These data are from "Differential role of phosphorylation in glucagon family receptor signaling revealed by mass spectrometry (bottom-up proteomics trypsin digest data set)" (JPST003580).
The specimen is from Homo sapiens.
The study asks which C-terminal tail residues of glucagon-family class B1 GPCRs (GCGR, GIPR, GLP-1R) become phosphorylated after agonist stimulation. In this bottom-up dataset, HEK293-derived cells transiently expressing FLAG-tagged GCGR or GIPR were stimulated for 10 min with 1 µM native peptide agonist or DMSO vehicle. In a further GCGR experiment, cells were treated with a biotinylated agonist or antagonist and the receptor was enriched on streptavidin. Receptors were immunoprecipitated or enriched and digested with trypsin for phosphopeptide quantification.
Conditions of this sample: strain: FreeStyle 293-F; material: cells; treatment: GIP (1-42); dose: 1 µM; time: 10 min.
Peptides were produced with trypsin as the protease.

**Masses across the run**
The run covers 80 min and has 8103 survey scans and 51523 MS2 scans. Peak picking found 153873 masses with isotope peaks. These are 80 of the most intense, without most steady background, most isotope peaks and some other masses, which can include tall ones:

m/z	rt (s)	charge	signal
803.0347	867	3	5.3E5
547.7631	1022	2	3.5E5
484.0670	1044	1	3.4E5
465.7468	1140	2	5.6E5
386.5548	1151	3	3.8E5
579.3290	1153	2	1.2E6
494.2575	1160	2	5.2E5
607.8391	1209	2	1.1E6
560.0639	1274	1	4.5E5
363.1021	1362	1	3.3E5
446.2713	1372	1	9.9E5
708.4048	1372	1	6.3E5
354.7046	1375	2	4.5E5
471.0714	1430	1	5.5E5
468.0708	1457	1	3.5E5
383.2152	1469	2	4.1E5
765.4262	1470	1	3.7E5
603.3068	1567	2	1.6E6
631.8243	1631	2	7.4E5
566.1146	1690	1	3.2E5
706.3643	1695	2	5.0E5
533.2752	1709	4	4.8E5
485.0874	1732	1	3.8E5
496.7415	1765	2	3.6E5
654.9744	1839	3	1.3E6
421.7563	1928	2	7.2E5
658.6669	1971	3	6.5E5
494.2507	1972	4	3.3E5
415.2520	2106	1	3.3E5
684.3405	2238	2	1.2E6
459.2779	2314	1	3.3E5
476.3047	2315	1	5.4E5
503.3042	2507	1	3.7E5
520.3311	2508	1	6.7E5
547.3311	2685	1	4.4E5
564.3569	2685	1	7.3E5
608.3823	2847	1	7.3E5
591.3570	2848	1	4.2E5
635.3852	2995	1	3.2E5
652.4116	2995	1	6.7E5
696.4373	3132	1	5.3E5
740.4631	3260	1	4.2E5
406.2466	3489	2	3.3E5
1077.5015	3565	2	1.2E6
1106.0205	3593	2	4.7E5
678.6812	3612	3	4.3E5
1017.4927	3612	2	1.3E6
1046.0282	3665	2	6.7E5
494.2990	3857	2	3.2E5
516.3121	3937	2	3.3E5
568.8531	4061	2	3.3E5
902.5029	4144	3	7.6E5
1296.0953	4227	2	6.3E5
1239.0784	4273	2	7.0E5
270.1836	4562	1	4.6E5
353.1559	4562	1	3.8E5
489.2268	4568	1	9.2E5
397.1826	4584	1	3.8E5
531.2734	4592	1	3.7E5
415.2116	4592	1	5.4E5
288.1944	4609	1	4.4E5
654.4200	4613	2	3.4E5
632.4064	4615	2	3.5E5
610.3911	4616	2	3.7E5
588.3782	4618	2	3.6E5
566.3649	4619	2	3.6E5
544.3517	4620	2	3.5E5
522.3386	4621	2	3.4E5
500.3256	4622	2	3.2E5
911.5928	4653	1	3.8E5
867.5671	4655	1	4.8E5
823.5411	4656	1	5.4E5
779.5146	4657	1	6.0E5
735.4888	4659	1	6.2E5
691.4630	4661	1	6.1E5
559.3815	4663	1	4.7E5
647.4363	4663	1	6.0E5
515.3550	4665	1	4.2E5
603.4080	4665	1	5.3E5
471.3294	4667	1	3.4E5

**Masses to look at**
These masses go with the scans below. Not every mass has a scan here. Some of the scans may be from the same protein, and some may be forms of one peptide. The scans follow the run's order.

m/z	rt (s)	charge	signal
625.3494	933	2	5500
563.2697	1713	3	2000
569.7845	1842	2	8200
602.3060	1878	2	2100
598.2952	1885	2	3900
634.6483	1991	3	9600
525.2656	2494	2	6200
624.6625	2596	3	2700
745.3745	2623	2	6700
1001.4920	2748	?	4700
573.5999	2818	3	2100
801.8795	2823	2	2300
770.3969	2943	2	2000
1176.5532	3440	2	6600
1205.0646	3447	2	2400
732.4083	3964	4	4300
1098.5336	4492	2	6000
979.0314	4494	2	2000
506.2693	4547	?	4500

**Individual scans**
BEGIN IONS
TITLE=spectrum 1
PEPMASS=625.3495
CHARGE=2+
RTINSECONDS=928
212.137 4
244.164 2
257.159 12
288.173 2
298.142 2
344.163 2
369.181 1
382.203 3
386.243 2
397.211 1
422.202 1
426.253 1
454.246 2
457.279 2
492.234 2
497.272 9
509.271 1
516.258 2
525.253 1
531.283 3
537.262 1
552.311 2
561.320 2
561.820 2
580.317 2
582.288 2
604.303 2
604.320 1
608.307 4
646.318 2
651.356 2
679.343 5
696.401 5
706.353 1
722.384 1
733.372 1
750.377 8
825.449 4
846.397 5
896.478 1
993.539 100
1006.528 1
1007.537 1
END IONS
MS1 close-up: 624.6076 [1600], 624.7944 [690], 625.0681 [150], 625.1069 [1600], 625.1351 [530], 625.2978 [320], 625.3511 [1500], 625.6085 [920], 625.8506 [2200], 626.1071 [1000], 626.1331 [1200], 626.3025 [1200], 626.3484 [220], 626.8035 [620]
Top hit: (+57.02)-AKPAEAPAAAAPK
Probability correct: 0.85
From: Dihydrolipoyllysine-residue succinyltransferase component of 2-oxoglutarate dehydrogenase complex, mitochondrial (DLST, P36957)
Assignments: 993.539 -> y11, 257.159 -> b2, 497.272 -> y11++, 696.401 -> y8, 825.449 -> y9, 608.307 -> b6-NH3, 561.820 -> y12++ 13C, 244.164 -> y2, 561.320 -> y12++, 457.279 -> y5, 386.243 -> y4, 552.311 -> y12-H2O++, 298.142 -> int. PAE, 722.384 -> b7, 537.262 -> b5-NH3, 1007.537 -> b11 13C, 1006.528 -> b11, 397.211 -> b8++, 896.478 -> y10

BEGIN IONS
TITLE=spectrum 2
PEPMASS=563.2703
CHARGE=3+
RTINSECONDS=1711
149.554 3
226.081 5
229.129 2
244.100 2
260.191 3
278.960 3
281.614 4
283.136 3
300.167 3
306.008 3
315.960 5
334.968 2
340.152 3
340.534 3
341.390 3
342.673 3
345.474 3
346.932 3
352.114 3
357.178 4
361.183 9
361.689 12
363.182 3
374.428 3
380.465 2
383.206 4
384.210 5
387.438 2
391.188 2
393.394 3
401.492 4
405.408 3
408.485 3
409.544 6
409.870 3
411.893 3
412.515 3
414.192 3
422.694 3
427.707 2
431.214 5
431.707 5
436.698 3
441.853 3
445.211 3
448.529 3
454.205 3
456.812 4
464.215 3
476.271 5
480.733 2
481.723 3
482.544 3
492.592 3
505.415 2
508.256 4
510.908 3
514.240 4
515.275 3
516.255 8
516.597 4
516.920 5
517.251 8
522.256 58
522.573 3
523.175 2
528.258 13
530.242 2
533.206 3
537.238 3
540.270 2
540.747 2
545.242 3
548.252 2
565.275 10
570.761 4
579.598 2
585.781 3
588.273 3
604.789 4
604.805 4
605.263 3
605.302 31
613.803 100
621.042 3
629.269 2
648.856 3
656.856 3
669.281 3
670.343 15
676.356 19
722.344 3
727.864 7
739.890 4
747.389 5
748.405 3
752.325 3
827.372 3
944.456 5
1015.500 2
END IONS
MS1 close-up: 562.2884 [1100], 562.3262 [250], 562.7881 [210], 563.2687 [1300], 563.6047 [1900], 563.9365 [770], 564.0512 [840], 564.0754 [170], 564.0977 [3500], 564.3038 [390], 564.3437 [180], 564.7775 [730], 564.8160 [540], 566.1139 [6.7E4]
Top hit: no confident match

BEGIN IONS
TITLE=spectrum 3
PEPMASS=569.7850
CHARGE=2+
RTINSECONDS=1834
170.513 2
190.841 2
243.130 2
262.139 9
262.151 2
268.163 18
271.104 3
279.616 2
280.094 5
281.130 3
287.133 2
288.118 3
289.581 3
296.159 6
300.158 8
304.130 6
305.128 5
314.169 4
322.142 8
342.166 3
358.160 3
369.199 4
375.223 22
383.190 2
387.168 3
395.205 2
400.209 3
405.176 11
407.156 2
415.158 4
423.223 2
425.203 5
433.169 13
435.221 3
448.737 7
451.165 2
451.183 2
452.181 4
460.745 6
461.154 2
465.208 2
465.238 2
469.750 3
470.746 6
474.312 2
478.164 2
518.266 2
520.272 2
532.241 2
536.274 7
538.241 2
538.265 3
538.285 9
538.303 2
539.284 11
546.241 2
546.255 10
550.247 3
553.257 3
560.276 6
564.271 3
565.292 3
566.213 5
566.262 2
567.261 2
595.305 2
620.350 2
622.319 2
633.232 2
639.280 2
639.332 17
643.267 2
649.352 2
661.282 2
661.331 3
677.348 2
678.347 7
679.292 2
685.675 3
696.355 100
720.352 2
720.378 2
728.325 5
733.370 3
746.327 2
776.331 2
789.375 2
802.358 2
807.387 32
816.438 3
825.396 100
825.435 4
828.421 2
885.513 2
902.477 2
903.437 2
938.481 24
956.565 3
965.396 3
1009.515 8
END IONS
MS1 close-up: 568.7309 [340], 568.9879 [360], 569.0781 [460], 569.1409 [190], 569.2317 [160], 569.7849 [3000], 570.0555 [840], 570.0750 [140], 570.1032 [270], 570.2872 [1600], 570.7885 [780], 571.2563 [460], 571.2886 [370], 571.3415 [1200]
Top hit: EAIEGTYIDK
Probability correct: 0.99
From: Small ribosomal subunit protein uS17 (RPS11, P62280)
Assignments: 696.355 -> y6, 825.396 -> y7, 807.387 -> y7-H2O, 938.481 -> y8, 375.223 -> y3, 639.332 -> y5, 262.139 -> y2, 538.285 -> y4, 1009.515 -> y9, 678.347 -> y6-H2O, 296.159 -> b3-H2O, 425.203 -> b4-H2O, 314.169 -> b3, 435.221 -> int. GTYI, 288.118 -> int. EGT, 520.272 -> y4-H2O, 746.327 -> b7-H2O, 451.183 -> int. EGTY

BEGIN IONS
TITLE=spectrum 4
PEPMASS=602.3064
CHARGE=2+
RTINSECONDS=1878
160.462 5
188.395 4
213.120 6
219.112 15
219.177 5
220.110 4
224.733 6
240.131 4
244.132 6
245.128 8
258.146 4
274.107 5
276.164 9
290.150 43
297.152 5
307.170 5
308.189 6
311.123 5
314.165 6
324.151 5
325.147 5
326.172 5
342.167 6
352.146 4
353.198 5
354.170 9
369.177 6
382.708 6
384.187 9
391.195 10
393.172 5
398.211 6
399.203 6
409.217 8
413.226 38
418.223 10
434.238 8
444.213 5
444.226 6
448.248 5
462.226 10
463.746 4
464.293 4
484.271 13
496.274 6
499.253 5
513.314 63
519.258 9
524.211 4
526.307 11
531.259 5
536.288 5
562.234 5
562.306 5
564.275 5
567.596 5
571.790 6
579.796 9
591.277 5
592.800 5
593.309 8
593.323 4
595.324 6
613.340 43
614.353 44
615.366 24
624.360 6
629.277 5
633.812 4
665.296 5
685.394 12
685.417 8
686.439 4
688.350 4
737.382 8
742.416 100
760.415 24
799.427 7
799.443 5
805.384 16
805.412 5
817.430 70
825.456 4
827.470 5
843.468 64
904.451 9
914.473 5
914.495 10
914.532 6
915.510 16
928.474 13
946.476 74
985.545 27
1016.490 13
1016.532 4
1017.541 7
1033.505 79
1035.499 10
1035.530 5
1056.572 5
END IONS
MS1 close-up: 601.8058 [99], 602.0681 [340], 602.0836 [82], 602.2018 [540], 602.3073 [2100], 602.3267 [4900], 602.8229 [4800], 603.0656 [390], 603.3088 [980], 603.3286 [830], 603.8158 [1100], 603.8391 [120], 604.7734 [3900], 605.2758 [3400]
Top hit: (+57.02)-LSEGFSIHTR
Probability correct: 0.85
From: Proteasome subunit beta type-1 (PSMB1, P20618)
Assignments: 1033.505 -> y9, 946.476 -> y8, 817.430 -> y7, 613.340 -> y5, 413.226 -> y3, 760.415 -> y6, 1016.490 -> y9-NH3, 928.474 -> y8-H2O, 526.307 -> y4, 276.164 -> y2, 593.309 -> prec-H2O++, 409.217 -> y7++, 799.427 -> y7-H2O, 369.177 -> b3-H2O, 595.324 -> y5-H2O, 444.213 -> b4, 307.170 -> y5++, 591.277 -> b5, 258.146 -> b2, 240.131 -> b2-H2O

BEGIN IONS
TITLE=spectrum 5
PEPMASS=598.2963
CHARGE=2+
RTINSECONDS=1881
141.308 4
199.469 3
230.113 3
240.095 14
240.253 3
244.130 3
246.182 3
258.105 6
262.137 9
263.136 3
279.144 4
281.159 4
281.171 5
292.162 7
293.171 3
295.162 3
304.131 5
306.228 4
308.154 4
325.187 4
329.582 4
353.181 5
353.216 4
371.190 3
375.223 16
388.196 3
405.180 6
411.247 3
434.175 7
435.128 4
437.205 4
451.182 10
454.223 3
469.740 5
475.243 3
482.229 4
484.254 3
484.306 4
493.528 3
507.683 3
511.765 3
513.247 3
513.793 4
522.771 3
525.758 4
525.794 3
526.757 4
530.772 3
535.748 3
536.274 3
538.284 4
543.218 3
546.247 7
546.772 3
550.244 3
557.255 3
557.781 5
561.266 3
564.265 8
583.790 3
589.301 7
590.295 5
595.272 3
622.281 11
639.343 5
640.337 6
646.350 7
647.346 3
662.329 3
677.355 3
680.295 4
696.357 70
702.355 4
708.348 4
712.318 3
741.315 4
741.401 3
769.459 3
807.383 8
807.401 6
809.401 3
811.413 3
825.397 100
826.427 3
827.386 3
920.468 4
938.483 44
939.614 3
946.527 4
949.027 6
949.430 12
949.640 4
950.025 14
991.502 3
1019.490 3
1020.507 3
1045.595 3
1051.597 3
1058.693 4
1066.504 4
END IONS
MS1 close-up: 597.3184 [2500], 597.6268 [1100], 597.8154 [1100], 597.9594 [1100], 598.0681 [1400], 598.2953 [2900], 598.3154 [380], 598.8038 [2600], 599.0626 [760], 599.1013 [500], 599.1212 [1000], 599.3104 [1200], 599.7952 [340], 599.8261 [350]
Relative to scan 3, the neutral mass is about 57.02 Da heavier. Shared peaks include that scan's y2, y3, y4, y5, y6, y7 and y8. Shifted by that mass: scan 3's b3 to 371.190.
Top hit: (+57.02)-EAIEGTYIDK
Probability correct: 0.55
Competing matches: E(+57.02)AIEGTYIDK (prob. 0.10)
From: Small ribosomal subunit protein uS17 (RPS11, P62280), if the peptide is right
Assignments, assuming the first: 825.397 -> y7, 696.357 -> y6, 938.483 -> y8, 375.223 -> y3, 240.095 -> b2-H2O, 451.182 -> int. EGTY, 262.137 -> y2, 807.383 -> y7-H2O, 589.301 -> prec-H2O++, 258.105 -> b2, 639.343 -> y5, 353.181 -> b3-H2O, 469.740 -> y8++, 482.229 -> b4-H2O, 920.468 -> y8-H2O, 538.284 -> y4, 230.113 -> a2, 244.130 -> y2-H2O, 991.502 -> y9-H2O, 371.190 -> b3, 557.255 -> b5

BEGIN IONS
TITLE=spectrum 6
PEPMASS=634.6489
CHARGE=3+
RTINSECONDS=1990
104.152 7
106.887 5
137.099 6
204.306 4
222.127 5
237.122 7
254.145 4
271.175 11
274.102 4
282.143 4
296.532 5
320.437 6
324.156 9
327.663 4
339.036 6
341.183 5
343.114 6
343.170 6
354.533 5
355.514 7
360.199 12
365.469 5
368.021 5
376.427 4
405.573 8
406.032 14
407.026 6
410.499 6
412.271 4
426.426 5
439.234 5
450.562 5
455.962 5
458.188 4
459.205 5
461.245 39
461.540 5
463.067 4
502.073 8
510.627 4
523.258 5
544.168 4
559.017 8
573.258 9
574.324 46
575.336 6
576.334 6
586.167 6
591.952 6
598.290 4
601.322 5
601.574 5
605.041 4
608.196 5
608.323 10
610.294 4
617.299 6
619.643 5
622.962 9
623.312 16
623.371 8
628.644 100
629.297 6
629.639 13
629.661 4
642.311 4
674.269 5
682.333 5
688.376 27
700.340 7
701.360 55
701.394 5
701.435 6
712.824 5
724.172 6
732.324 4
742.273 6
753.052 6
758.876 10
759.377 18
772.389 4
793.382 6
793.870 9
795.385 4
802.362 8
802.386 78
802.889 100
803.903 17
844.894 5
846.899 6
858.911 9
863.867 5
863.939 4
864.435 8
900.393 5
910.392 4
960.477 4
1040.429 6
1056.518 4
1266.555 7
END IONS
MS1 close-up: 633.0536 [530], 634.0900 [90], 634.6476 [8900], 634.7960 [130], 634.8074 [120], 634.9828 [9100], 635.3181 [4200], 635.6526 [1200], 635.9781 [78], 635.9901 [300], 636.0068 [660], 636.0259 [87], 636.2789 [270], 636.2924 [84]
Top hit: (+57.02)-QISDGEREELNLTANR
Probability correct: 0.70
From: BAG family molecular chaperone regulator 2 (BAG2, O95816), if the peptide is right
Assignments: 628.644 -> prec-H2O+++, 802.889 -> y14++ 13C, 802.386 -> y14++, 701.360 -> y12++, 574.324 -> y5, 461.245 -> y4, 688.376 -> y6, 759.377 -> y13++ 13C, 360.199 -> y3, 271.175 -> a2, 608.323 -> y10++, 758.876 -> y13++, 793.870 -> y14-NH3++, 793.382 -> y14-H2O++, 343.170 -> y3-NH3, 712.824 -> b12-NH3++, 282.143 -> b2-NH3

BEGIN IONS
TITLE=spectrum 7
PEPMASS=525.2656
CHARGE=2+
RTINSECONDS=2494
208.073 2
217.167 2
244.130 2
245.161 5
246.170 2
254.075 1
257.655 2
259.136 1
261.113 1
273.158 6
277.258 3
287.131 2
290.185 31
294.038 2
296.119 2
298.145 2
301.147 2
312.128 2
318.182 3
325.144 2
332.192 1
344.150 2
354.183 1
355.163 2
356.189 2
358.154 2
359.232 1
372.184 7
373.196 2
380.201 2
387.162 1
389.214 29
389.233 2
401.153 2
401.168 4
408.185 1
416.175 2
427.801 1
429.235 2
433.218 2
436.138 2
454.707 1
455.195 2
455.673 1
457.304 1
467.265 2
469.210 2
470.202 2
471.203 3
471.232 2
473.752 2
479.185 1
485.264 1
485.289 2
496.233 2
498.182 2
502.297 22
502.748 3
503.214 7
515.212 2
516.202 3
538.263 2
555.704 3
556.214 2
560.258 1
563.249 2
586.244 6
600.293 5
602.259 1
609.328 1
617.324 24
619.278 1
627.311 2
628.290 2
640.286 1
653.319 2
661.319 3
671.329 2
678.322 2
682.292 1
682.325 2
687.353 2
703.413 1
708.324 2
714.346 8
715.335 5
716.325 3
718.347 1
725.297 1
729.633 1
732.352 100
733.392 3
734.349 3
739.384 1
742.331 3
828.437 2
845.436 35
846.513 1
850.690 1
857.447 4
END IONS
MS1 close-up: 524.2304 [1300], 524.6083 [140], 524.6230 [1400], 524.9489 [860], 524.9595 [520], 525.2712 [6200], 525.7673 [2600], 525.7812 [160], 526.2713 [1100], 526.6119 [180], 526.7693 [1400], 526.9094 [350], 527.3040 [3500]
Top hit: (+57.02)-FLDDLGNAK
Probability correct: 0.85
From: BAG family molecular chaperone regulator 2 (BAG2, O95816)
Assignments: 732.352 -> y7, 845.436 -> y8, 290.185 -> a2, 389.214 -> y4, 617.324 -> y6, 502.297 -> y5, 714.346 -> y7-H2O, 372.184 -> y4-NH3, 600.293 -> y6-NH3, 401.168 -> int. DDLG, 318.182 -> b2, 661.319 -> b5, 332.192 -> y3, 718.347 -> b6

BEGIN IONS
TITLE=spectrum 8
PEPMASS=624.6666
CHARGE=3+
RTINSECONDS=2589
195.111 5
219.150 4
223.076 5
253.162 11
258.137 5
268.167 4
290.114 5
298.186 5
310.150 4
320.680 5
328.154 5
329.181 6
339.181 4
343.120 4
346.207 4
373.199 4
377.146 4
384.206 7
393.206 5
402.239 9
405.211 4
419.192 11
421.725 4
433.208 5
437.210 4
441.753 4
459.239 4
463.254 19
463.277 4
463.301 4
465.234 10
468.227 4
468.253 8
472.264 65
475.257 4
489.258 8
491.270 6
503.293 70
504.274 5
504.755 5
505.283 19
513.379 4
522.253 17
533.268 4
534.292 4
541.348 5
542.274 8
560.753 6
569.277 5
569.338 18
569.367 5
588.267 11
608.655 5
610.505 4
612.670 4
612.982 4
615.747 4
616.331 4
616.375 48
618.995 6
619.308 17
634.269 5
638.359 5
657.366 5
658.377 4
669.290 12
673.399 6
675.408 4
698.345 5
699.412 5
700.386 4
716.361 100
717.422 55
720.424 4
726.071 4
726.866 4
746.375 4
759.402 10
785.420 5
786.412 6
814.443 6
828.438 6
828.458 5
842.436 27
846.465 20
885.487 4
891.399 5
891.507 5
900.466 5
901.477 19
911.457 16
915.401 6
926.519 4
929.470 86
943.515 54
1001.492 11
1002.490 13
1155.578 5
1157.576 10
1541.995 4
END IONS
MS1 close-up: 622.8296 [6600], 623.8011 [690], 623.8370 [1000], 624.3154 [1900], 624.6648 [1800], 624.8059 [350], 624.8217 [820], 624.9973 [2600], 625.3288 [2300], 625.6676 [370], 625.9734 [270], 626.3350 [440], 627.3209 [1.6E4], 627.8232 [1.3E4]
Top hit: LRLE(+57.02)SEGSPETLTNLR
Probability correct: 0.25
Competing matches: (+57.02)-LRLESEGSPETLTNLR (prob. 0.15)
From: Very-long-chain (3R)-3-hydroxyacyl-CoA dehydratase 3 (HACD3, Q9P035), if the peptide is right
Assignments, assuming the first: 929.470 -> b8, 503.293 -> y4, 472.264 -> y8++, 717.422 -> y6, 943.515 -> y8, 616.375 -> y5, 842.436 -> b7, 846.465 -> y7, 463.254 -> y8-H2O++, 569.338 -> b4, 911.457 -> b8-H2O, 253.162 -> b2-NH3, 465.234 -> b8++, 402.239 -> y3, 384.206 -> b6-H2O++, 329.181 -> int. LTN, 814.443 -> a7, 618.995 -> prec-NH3+++, 785.420 -> b6, 1155.578 -> b10, 638.359 -> b5-H2O, 828.458 -> y7-H2O, 393.206 -> b6++, 699.412 -> y6-H2O, 504.755 -> b9-H2O++, 569.277 -> b10-H2O++, 726.866 -> b13-H2O++, 421.725 -> b7++, 700.386 -> y6-NH3

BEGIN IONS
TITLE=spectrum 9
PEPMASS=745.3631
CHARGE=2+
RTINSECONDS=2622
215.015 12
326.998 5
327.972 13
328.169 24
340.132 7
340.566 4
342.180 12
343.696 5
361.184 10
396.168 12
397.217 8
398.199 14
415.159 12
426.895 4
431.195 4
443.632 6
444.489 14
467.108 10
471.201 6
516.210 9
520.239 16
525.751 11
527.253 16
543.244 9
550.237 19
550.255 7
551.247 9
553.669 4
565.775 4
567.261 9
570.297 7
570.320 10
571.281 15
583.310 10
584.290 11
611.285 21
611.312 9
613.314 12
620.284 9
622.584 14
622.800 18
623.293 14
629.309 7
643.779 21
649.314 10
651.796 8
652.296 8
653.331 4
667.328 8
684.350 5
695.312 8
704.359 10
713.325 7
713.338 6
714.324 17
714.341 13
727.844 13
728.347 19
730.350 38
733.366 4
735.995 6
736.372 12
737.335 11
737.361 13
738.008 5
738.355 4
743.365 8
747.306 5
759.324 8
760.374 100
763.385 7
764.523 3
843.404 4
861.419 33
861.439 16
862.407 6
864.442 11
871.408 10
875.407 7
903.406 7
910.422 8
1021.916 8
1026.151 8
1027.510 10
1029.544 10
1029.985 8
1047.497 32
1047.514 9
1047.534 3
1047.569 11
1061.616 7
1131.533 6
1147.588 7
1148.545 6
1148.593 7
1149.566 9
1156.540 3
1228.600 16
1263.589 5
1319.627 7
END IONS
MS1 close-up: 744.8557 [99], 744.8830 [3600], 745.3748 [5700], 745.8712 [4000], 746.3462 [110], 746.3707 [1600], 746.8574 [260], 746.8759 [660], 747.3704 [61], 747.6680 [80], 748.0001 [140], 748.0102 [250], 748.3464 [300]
Top hit: GLGNTWTPIC(+57.02)NTR
Probability correct: 0.99
From: WD repeat and HMG-box DNA-binding protein 1 (WDHD1, O75717)
Assignments: 760.374 -> y6, 730.350 -> b7, 861.419 -> y7, 1047.497 -> y8, 611.285 -> b6-H2O, 550.237 -> y4, 622.800 -> y10-H2O++, 623.293 -> y10-NH3++, 342.180 -> b4, 652.296 -> y11-NH3++ 13C, 651.796 -> y11-NH3++, 1319.627 -> y11, 629.309 -> b6, 713.325 -> b7-NH3, 1148.545 -> y9, 1131.533 -> y9-NH3, 565.775 -> y9-H2O++, 843.404 -> y7-H2O

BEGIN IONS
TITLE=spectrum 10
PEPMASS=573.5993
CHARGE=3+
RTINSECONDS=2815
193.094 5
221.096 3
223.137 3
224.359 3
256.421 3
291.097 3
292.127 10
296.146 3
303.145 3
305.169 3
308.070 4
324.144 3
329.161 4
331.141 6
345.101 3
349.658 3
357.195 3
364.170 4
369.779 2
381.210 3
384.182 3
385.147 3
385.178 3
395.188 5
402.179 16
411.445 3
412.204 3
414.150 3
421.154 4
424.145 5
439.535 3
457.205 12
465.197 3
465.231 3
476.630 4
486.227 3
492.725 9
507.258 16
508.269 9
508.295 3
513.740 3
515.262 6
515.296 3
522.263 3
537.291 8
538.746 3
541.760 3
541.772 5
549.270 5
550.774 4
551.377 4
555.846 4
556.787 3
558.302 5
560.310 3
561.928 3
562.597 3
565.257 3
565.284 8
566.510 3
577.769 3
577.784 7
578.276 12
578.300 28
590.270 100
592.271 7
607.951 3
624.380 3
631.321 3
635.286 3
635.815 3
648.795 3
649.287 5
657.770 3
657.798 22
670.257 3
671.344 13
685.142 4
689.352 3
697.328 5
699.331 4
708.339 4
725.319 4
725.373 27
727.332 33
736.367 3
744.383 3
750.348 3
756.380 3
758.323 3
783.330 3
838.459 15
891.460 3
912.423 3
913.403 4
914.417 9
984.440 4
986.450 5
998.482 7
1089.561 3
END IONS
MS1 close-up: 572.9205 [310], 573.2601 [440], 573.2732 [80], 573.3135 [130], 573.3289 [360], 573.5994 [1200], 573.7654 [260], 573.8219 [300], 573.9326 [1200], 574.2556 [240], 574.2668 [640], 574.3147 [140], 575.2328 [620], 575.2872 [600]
Top hit: GYAIC(+57.02)GLAWHPTC(+57.02)GR
Probability correct: 0.99
From: WD repeat and HMG-box DNA-binding protein 1 (WDHD1, O75717)
Assignments: 590.270 -> y5, 727.332 -> y6, 657.798 -> y11++, 402.179 -> int. AIC(+57.02)G, 457.205 -> y7++, 292.127 -> b3, 492.725 -> y8++, 508.269 -> int. LAWH, 577.784 -> y10++, 331.141 -> int. IC(+57.02)G, 193.094 -> a2, 549.270 -> y9++, 649.287 -> y11-NH3++, 364.170 -> y6++, 984.440 -> y8, 913.403 -> y7, 565.257 -> b10++, 221.096 -> b2, 648.795 -> y11-H2O++

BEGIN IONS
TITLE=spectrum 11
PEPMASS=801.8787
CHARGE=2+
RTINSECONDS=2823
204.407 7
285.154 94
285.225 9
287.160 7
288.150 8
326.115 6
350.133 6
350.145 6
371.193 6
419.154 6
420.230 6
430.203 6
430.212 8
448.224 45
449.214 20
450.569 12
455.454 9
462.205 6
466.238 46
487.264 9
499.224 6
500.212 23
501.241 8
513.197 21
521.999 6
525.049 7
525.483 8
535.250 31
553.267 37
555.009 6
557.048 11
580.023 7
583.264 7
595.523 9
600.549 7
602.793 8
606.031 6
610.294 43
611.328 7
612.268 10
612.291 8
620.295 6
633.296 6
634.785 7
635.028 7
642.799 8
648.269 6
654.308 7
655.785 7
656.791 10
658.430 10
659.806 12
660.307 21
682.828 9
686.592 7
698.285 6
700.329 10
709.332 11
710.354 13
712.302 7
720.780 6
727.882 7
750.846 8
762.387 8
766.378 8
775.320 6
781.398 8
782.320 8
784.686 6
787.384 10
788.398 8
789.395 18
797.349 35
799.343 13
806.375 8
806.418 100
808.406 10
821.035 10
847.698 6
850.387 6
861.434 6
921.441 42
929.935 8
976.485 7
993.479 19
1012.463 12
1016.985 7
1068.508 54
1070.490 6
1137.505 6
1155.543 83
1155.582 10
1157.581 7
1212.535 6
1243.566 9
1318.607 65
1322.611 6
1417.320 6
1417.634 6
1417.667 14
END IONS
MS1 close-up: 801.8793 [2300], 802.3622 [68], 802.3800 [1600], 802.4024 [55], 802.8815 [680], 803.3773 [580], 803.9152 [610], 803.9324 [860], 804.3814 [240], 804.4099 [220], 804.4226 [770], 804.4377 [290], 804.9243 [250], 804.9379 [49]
Top hit: (+57.02)-GAVYSFDPVGSYQR
Probability correct: 0.75
From: Proteasome subunit beta type-1 (PSMB1, P20618), if the peptide is right
Assignments: 806.418 -> y7, 285.154 -> b3, 1155.543 -> y10, 1318.607 -> y11, 1068.508 -> y9, 466.238 -> y3, 448.224 -> b4, 610.294 -> y5, 921.441 -> y8, 553.267 -> y4, 797.349 -> b7, 535.250 -> b5, 513.197 -> int. YSFD, 449.214 -> y3-NH3, 993.479 -> b9, 789.395 -> y7-NH3, 1417.667 -> y12, 659.806 -> y11++, 709.332 -> y12++, 700.329 -> y12-H2O++, 430.212 -> b4-H2O, 788.398 -> y7-H2O, 350.133 -> int. SFD, 1137.505 -> b11

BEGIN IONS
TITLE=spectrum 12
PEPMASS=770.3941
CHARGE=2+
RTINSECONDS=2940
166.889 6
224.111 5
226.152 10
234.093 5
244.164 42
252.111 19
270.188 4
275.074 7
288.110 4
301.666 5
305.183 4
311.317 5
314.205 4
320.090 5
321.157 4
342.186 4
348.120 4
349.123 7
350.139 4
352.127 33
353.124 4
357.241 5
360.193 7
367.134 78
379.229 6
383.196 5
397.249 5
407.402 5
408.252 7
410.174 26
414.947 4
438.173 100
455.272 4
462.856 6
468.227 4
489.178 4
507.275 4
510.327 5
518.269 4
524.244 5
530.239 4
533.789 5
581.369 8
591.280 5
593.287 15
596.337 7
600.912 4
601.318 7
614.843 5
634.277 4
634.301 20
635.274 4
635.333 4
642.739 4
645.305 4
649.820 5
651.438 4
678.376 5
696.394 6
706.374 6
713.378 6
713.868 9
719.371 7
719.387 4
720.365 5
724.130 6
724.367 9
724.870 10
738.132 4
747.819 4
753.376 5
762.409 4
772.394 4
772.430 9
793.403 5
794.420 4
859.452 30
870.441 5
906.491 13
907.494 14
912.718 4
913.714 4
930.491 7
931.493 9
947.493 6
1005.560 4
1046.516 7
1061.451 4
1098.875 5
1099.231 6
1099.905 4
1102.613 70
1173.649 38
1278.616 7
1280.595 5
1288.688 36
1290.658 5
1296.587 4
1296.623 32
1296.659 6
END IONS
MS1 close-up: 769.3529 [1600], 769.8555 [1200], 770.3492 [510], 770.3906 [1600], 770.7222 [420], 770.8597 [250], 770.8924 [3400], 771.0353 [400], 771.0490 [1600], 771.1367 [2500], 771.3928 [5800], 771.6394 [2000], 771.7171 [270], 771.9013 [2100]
Top hit: (+57.02)-GHDAPVLSLSFDPK
Probability correct: 0.85
From: WD repeat and HMG-box DNA-binding protein 1 (WDHD1, O75717)
Assignments: 438.173 -> b4, 367.134 -> b3, 1102.613 -> y10, 244.164 -> y2, 1173.649 -> y11, 1288.688 -> y12, 1296.623 -> b12, 634.301 -> b6, 252.111 -> b2, 593.287 -> y5, 907.494 -> y8 13C, 906.491 -> y8, 1278.616 -> b12-H2O, 349.123 -> b3-H2O, 713.378 -> y13++, 947.493 -> b9, 706.374 -> y6, 224.111 -> a2, 510.327 -> int. PVLSL, 793.403 -> y7, 314.205 -> int. LSL, 1005.560 -> y9

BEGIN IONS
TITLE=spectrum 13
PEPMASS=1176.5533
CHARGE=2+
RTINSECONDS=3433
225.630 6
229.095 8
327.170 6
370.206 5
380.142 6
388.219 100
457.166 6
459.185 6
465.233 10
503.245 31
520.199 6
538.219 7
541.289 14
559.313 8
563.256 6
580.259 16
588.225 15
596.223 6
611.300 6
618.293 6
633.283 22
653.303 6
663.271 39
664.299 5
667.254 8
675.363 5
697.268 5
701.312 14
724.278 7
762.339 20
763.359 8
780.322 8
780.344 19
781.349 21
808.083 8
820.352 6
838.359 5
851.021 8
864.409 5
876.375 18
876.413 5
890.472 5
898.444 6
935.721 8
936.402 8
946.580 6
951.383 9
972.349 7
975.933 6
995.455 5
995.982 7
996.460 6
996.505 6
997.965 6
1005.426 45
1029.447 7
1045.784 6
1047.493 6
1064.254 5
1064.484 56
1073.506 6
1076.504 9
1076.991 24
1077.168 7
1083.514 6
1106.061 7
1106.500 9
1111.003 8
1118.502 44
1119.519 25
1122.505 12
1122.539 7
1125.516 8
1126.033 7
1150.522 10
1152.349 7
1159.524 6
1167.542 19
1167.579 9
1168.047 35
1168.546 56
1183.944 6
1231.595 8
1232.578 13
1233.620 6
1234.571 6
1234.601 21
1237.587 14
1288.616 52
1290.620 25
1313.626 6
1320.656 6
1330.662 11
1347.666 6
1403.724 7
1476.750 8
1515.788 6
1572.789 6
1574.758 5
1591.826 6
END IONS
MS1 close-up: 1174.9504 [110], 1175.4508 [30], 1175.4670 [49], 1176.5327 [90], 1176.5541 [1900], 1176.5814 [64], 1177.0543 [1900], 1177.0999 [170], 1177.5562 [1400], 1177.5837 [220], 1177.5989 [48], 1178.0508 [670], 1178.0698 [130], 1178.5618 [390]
Top hit: ISYTDAEGNLGLLENVC(+57.02)DPSGK
Probability correct: 0.99
From: WD repeat and HMG-box DNA-binding protein 1 (WDHD1, O75717)
Assignments: 388.219 -> y4, 1168.546 -> prec-NH3++ 13C, 1064.484 -> b10, 1288.616 -> y12, 1005.426 -> y9, 1118.502 -> y10, 663.271 -> y6, 1168.047 -> prec-NH3++, 503.245 -> y5, 633.283 -> b6-H2O, 1234.601 -> b12, 762.339 -> y7, 1167.542 -> prec-H2O++, 780.344 -> b7, 876.375 -> y8, 580.259 -> b5, 1330.662 -> b13-NH3, 465.233 -> b4, 1076.504 -> y20++, 1231.595 -> y11, 1111.003 -> y21-H2O++, 1476.750 -> b14, 1572.789 -> y15, 1347.666 -> b13, 380.142 -> int. YTD, 370.206 -> y4-H2O

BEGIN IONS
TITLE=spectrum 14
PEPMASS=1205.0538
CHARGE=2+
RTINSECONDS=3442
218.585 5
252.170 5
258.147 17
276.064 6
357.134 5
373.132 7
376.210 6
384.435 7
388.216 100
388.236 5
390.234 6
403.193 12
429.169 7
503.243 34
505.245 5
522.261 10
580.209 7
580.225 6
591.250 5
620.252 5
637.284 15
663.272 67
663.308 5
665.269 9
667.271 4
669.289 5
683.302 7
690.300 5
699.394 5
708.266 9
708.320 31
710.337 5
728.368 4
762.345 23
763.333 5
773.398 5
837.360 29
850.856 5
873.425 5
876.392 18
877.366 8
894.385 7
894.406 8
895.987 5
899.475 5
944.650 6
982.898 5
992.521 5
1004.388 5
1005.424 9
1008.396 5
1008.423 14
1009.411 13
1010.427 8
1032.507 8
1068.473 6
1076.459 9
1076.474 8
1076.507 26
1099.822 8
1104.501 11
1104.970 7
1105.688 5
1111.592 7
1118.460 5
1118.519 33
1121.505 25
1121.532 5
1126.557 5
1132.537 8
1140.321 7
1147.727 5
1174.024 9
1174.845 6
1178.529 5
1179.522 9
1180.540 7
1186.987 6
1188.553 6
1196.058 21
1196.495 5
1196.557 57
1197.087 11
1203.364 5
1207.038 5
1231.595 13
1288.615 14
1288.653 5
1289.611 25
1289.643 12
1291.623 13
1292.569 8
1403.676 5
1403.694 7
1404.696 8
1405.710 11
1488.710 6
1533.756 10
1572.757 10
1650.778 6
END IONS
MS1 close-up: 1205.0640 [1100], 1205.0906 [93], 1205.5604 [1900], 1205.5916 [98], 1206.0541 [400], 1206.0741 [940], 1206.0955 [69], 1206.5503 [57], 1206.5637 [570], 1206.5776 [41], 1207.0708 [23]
Top hit: (+57.02)-ISYTDAEGNLGLLENVC(+57.02)DPSGK
Probability correct: 0.40
From: WD repeat and HMG-box DNA-binding protein 1 (WDHD1, O75717), if the peptide is right
Assignments: 388.216 -> y4, 663.272 -> y6, 1196.557 -> prec-NH3++, 503.243 -> y5, 1118.519 -> y10, 708.320 -> b6, 837.360 -> b7, 1076.507 -> y20++, 1121.505 -> b10, 762.345 -> y7, 1196.058 -> prec-H2O++, 876.392 -> y8, 258.147 -> b2, 637.284 -> b5, 1288.615 -> y12, 1008.423 -> b9, 1231.595 -> y11, 1291.623 -> b12, 403.193 -> b3-H2O, 1405.710 -> b13 13C, 1104.501 -> b10-NH3, 522.261 -> b4, 1533.756 -> b14, 1572.757 -> y15, 1005.424 -> y9, 1404.696 -> b13, 894.385 -> b8, 373.132 -> int. DAEG, 276.064 -> int. C(+57.02)D, 690.300 -> b6-H2O, 1178.529 -> b11

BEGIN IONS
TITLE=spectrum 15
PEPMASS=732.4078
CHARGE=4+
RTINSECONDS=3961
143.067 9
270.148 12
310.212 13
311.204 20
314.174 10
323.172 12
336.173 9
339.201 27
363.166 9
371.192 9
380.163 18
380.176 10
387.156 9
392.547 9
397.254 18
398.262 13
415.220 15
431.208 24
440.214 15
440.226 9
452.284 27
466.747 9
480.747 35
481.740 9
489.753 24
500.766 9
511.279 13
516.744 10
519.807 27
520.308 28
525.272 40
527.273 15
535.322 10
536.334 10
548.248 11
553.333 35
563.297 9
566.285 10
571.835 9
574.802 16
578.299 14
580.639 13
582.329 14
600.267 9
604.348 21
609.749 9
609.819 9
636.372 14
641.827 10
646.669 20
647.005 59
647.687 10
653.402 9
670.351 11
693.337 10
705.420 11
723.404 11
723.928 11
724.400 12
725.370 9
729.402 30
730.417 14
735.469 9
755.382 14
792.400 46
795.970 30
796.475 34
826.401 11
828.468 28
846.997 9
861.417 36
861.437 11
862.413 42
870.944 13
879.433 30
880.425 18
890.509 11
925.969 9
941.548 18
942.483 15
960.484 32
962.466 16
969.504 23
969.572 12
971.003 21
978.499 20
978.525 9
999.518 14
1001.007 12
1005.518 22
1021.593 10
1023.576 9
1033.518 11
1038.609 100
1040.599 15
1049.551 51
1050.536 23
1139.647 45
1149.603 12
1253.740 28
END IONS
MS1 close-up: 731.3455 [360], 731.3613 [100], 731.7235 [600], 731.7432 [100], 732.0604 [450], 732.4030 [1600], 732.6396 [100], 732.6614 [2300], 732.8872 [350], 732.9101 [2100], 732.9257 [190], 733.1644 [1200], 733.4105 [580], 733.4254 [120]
Top hit: QNHVVDVSVAVSTPAGLITPIVFNAHIK
Probability correct: 0.99
From: Dihydrolipoyllysine-residue acetyltransferase component of pyruvate dehydrogenase complex, mitochondrial (DLAT, P10515)
Assignments: 1038.609 -> y9, 1049.551 -> b10, 792.400 -> b7, 1139.647 -> y10, 862.413 -> b8-NH3, 525.272 -> b10++, 861.417 -> b8-H2O, 480.747 -> b9-H2O++, 553.333 -> int. PAGLIT, 796.475 -> y15++ 13C, 960.484 -> b9-H2O, 729.402 -> y6, 879.433 -> b8, 795.970 -> y15++, 520.308 -> y9++ 13C, 828.468 -> y7, 339.201 -> int. PAGL, 452.284 -> int. PAGLI, 519.807 -> y9++, 431.208 -> b8-H2O++, 489.753 -> b9++, 978.499 -> b9, 397.254 -> y3, 941.548 -> y8, 380.163 -> b3, 574.802 -> b11++, 440.214 -> b8++, 582.329 -> y5, 578.299 -> b5, 310.212 -> int. PIV, 693.337 -> b6, 566.285 -> b11-NH3++, 1021.593 -> y9-NH3, 609.819 -> b12-NH3++

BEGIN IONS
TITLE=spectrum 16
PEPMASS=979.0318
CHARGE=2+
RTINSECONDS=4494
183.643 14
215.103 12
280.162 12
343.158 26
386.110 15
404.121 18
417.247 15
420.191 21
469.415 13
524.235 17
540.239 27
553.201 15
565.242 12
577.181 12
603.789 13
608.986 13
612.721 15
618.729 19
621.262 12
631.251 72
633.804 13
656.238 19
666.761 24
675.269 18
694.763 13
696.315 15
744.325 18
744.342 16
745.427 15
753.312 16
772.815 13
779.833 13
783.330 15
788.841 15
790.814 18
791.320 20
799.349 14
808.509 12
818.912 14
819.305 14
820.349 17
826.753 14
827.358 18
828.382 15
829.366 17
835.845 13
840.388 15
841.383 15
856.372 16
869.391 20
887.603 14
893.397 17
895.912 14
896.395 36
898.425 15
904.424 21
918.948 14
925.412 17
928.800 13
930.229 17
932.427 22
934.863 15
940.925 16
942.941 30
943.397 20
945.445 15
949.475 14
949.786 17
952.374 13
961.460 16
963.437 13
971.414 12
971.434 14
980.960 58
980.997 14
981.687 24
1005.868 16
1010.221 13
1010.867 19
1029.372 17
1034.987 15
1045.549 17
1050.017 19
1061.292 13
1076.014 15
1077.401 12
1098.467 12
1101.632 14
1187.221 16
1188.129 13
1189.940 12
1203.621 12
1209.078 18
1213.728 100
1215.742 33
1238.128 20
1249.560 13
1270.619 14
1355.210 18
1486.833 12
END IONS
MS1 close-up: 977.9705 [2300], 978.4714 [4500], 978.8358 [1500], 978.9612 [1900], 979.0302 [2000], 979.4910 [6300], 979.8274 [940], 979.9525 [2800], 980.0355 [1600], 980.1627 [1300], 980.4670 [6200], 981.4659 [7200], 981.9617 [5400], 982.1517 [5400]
Top hit: (+57.02)-GIDQC(+57.02)IPLFVQLVLER
Probability correct: 0.40
From: Importin-8 (IPO8, O15397), if the peptide is right
Assignments: 1213.728 -> y10, 631.251 -> b5, 343.158 -> b3, 744.342 -> b6, 841.383 -> b7, 417.247 -> y3, 1486.833 -> y12

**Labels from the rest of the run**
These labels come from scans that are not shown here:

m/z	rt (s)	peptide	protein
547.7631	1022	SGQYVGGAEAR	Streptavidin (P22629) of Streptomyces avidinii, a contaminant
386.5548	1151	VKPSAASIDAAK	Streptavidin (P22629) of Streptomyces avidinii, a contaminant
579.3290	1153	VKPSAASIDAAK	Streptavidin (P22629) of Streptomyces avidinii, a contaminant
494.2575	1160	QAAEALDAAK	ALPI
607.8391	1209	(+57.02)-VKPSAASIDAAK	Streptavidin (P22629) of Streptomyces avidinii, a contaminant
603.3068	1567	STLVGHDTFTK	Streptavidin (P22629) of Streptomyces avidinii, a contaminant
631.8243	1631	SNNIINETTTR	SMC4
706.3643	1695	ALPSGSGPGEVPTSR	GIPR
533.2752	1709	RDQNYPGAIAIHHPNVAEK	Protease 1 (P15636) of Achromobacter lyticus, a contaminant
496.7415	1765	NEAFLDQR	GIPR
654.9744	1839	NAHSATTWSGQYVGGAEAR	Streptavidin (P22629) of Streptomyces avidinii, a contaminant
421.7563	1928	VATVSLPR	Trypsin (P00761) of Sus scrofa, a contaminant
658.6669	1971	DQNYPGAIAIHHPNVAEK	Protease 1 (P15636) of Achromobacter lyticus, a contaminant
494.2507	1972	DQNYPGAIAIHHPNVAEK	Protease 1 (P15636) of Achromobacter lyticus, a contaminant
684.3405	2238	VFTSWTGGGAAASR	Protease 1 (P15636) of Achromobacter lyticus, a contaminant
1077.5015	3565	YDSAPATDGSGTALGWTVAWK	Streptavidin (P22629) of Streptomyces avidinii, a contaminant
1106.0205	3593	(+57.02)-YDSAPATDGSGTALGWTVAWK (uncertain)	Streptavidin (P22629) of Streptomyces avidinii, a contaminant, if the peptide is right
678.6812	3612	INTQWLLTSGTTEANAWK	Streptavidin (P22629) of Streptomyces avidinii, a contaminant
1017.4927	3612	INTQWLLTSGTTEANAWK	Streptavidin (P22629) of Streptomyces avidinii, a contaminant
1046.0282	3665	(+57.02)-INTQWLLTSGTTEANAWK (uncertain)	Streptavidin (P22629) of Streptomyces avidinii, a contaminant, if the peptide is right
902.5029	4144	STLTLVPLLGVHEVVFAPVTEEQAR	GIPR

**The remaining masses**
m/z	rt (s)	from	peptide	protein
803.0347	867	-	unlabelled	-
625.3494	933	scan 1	(+57.02)-AKPAEAPAAAAPK	DLST
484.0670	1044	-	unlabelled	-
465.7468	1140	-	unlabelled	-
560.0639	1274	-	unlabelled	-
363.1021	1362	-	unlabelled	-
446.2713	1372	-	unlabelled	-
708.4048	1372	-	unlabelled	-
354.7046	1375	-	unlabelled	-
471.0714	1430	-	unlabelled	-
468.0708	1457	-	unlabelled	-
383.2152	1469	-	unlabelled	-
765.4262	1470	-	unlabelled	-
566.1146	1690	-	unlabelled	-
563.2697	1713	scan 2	unlabelled	-
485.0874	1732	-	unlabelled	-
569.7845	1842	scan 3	EAIEGTYIDK	RPS11
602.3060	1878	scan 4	(+57.02)-LSEGFSIHTR	PSMB1
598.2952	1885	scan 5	(+57.02)-EAIEGTYIDK (uncertain)	RPS11, if the peptide is right
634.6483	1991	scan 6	(+57.02)-QISDGEREELNLTANR (uncertain)	BAG2, if the peptide is right
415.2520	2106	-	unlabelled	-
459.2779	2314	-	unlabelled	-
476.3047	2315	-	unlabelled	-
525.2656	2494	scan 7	(+57.02)-FLDDLGNAK	BAG2
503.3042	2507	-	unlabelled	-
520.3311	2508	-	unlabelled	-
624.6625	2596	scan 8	LRLE(+57.02)SEGSPETLTNLR (only a guess)	HACD3, if the peptide is right
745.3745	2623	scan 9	GLGNTWTPIC(+57.02)NTR	WDHD1
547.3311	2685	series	probably an ethoxylated polymer, one of a series with steps of C2H4O	-
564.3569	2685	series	probably an ethoxylated polymer, one of a series with steps of C2H4O	-
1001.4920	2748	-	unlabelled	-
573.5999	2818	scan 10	GYAIC(+57.02)GLAWHPTC(+57.02)GR	WDHD1
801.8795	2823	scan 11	(+57.02)-GAVYSFDPVGSYQR (uncertain)	PSMB1, if the peptide is right
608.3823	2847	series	probably an ethoxylated polymer, one of a series with steps of C2H4O	-
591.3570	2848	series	probably an ethoxylated polymer, one of a series with steps of C2H4O	-
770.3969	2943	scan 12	(+57.02)-GHDAPVLSLSFDPK	WDHD1
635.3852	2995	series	probably an ethoxylated polymer, one of a series with steps of C2H4O	-
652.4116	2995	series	probably an ethoxylated polymer, one of a series with steps of C2H4O	-
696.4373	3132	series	probably an ethoxylated polymer, one of a series with steps of C2H4O	-
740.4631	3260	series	probably an ethoxylated polymer, one of a series with steps of C2H4O	-
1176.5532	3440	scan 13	ISYTDAEGNLGLLENVC(+57.02)DPSGK	WDHD1
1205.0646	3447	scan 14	(+57.02)-ISYTDAEGNLGLLENVC(+57.02)DPSGK (only a guess)	WDHD1, if the peptide is right
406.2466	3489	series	probably an ethoxylated polymer, one of a series with steps of C2H4O	-
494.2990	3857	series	probably an ethoxylated polymer, one of a series with steps of C2H4O	-
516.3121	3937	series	probably an ethoxylated polymer, one of a series with steps of C2H4O	-
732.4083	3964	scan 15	QNHVVDVSVAVSTPAGLITPIVFNAHIK	DLAT
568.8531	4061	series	probably an ethoxylated polymer, one of a series with steps of C2H4O	-
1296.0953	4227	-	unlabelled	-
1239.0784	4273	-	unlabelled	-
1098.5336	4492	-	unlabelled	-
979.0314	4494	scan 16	(+57.02)-GIDQC(+57.02)IPLFVQLVLER (only a guess)	IPO8, if the peptide is right
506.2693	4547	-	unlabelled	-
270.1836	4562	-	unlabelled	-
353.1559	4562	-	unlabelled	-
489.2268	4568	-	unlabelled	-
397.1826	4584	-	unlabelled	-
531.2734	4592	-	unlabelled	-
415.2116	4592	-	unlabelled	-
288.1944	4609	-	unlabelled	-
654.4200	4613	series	probably an ethoxylated polymer, one of a series with steps of C2H4O	-
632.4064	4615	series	probably an ethoxylated polymer, one of a series with steps of C2H4O	-
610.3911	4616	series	probably an ethoxylated polymer, one of a series with steps of C2H4O	-
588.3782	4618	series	probably an ethoxylated polymer, one of a series with steps of C2H4O	-
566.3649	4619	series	probably an ethoxylated polymer, one of a series with steps of C2H4O	-
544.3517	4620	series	probably an ethoxylated polymer, one of a series with steps of C2H4O	-
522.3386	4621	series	probably an ethoxylated polymer, one of a series with steps of C2H4O	-
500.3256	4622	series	probably an ethoxylated polymer, one of a series with steps of C2H4O	-
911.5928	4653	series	probably an ethoxylated polymer, one of a series with steps of C2H4O	-
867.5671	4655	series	probably an ethoxylated polymer, one of a series with steps of C2H4O	-
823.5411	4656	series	probably an ethoxylated polymer, one of a series with steps of C2H4O	-
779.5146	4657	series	probably an ethoxylated polymer, one of a series with steps of C2H4O	-
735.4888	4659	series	probably an ethoxylated polymer, one of a series with steps of C2H4O	-
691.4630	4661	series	probably an ethoxylated polymer, one of a series with steps of C2H4O	-
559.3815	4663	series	probably an ethoxylated polymer, one of a series with steps of C2H4O	-
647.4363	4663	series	probably an ethoxylated polymer, one of a series with steps of C2H4O	-
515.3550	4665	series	probably an ethoxylated polymer, one of a series with steps of C2H4O	-
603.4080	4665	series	probably an ethoxylated polymer, one of a series with steps of C2H4O	-
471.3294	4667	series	probably an ethoxylated polymer, one of a series with steps of C2H4O	-

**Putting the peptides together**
- Scans 9, 10, 12 and 13: 4 peptides of WD repeat and HMG-box DNA-binding protein 1 (WDHD1, O75717). These scans cover residues 134-147, 273-309 and 653-665 of its 1129 residues. Scan 14 may belong here too.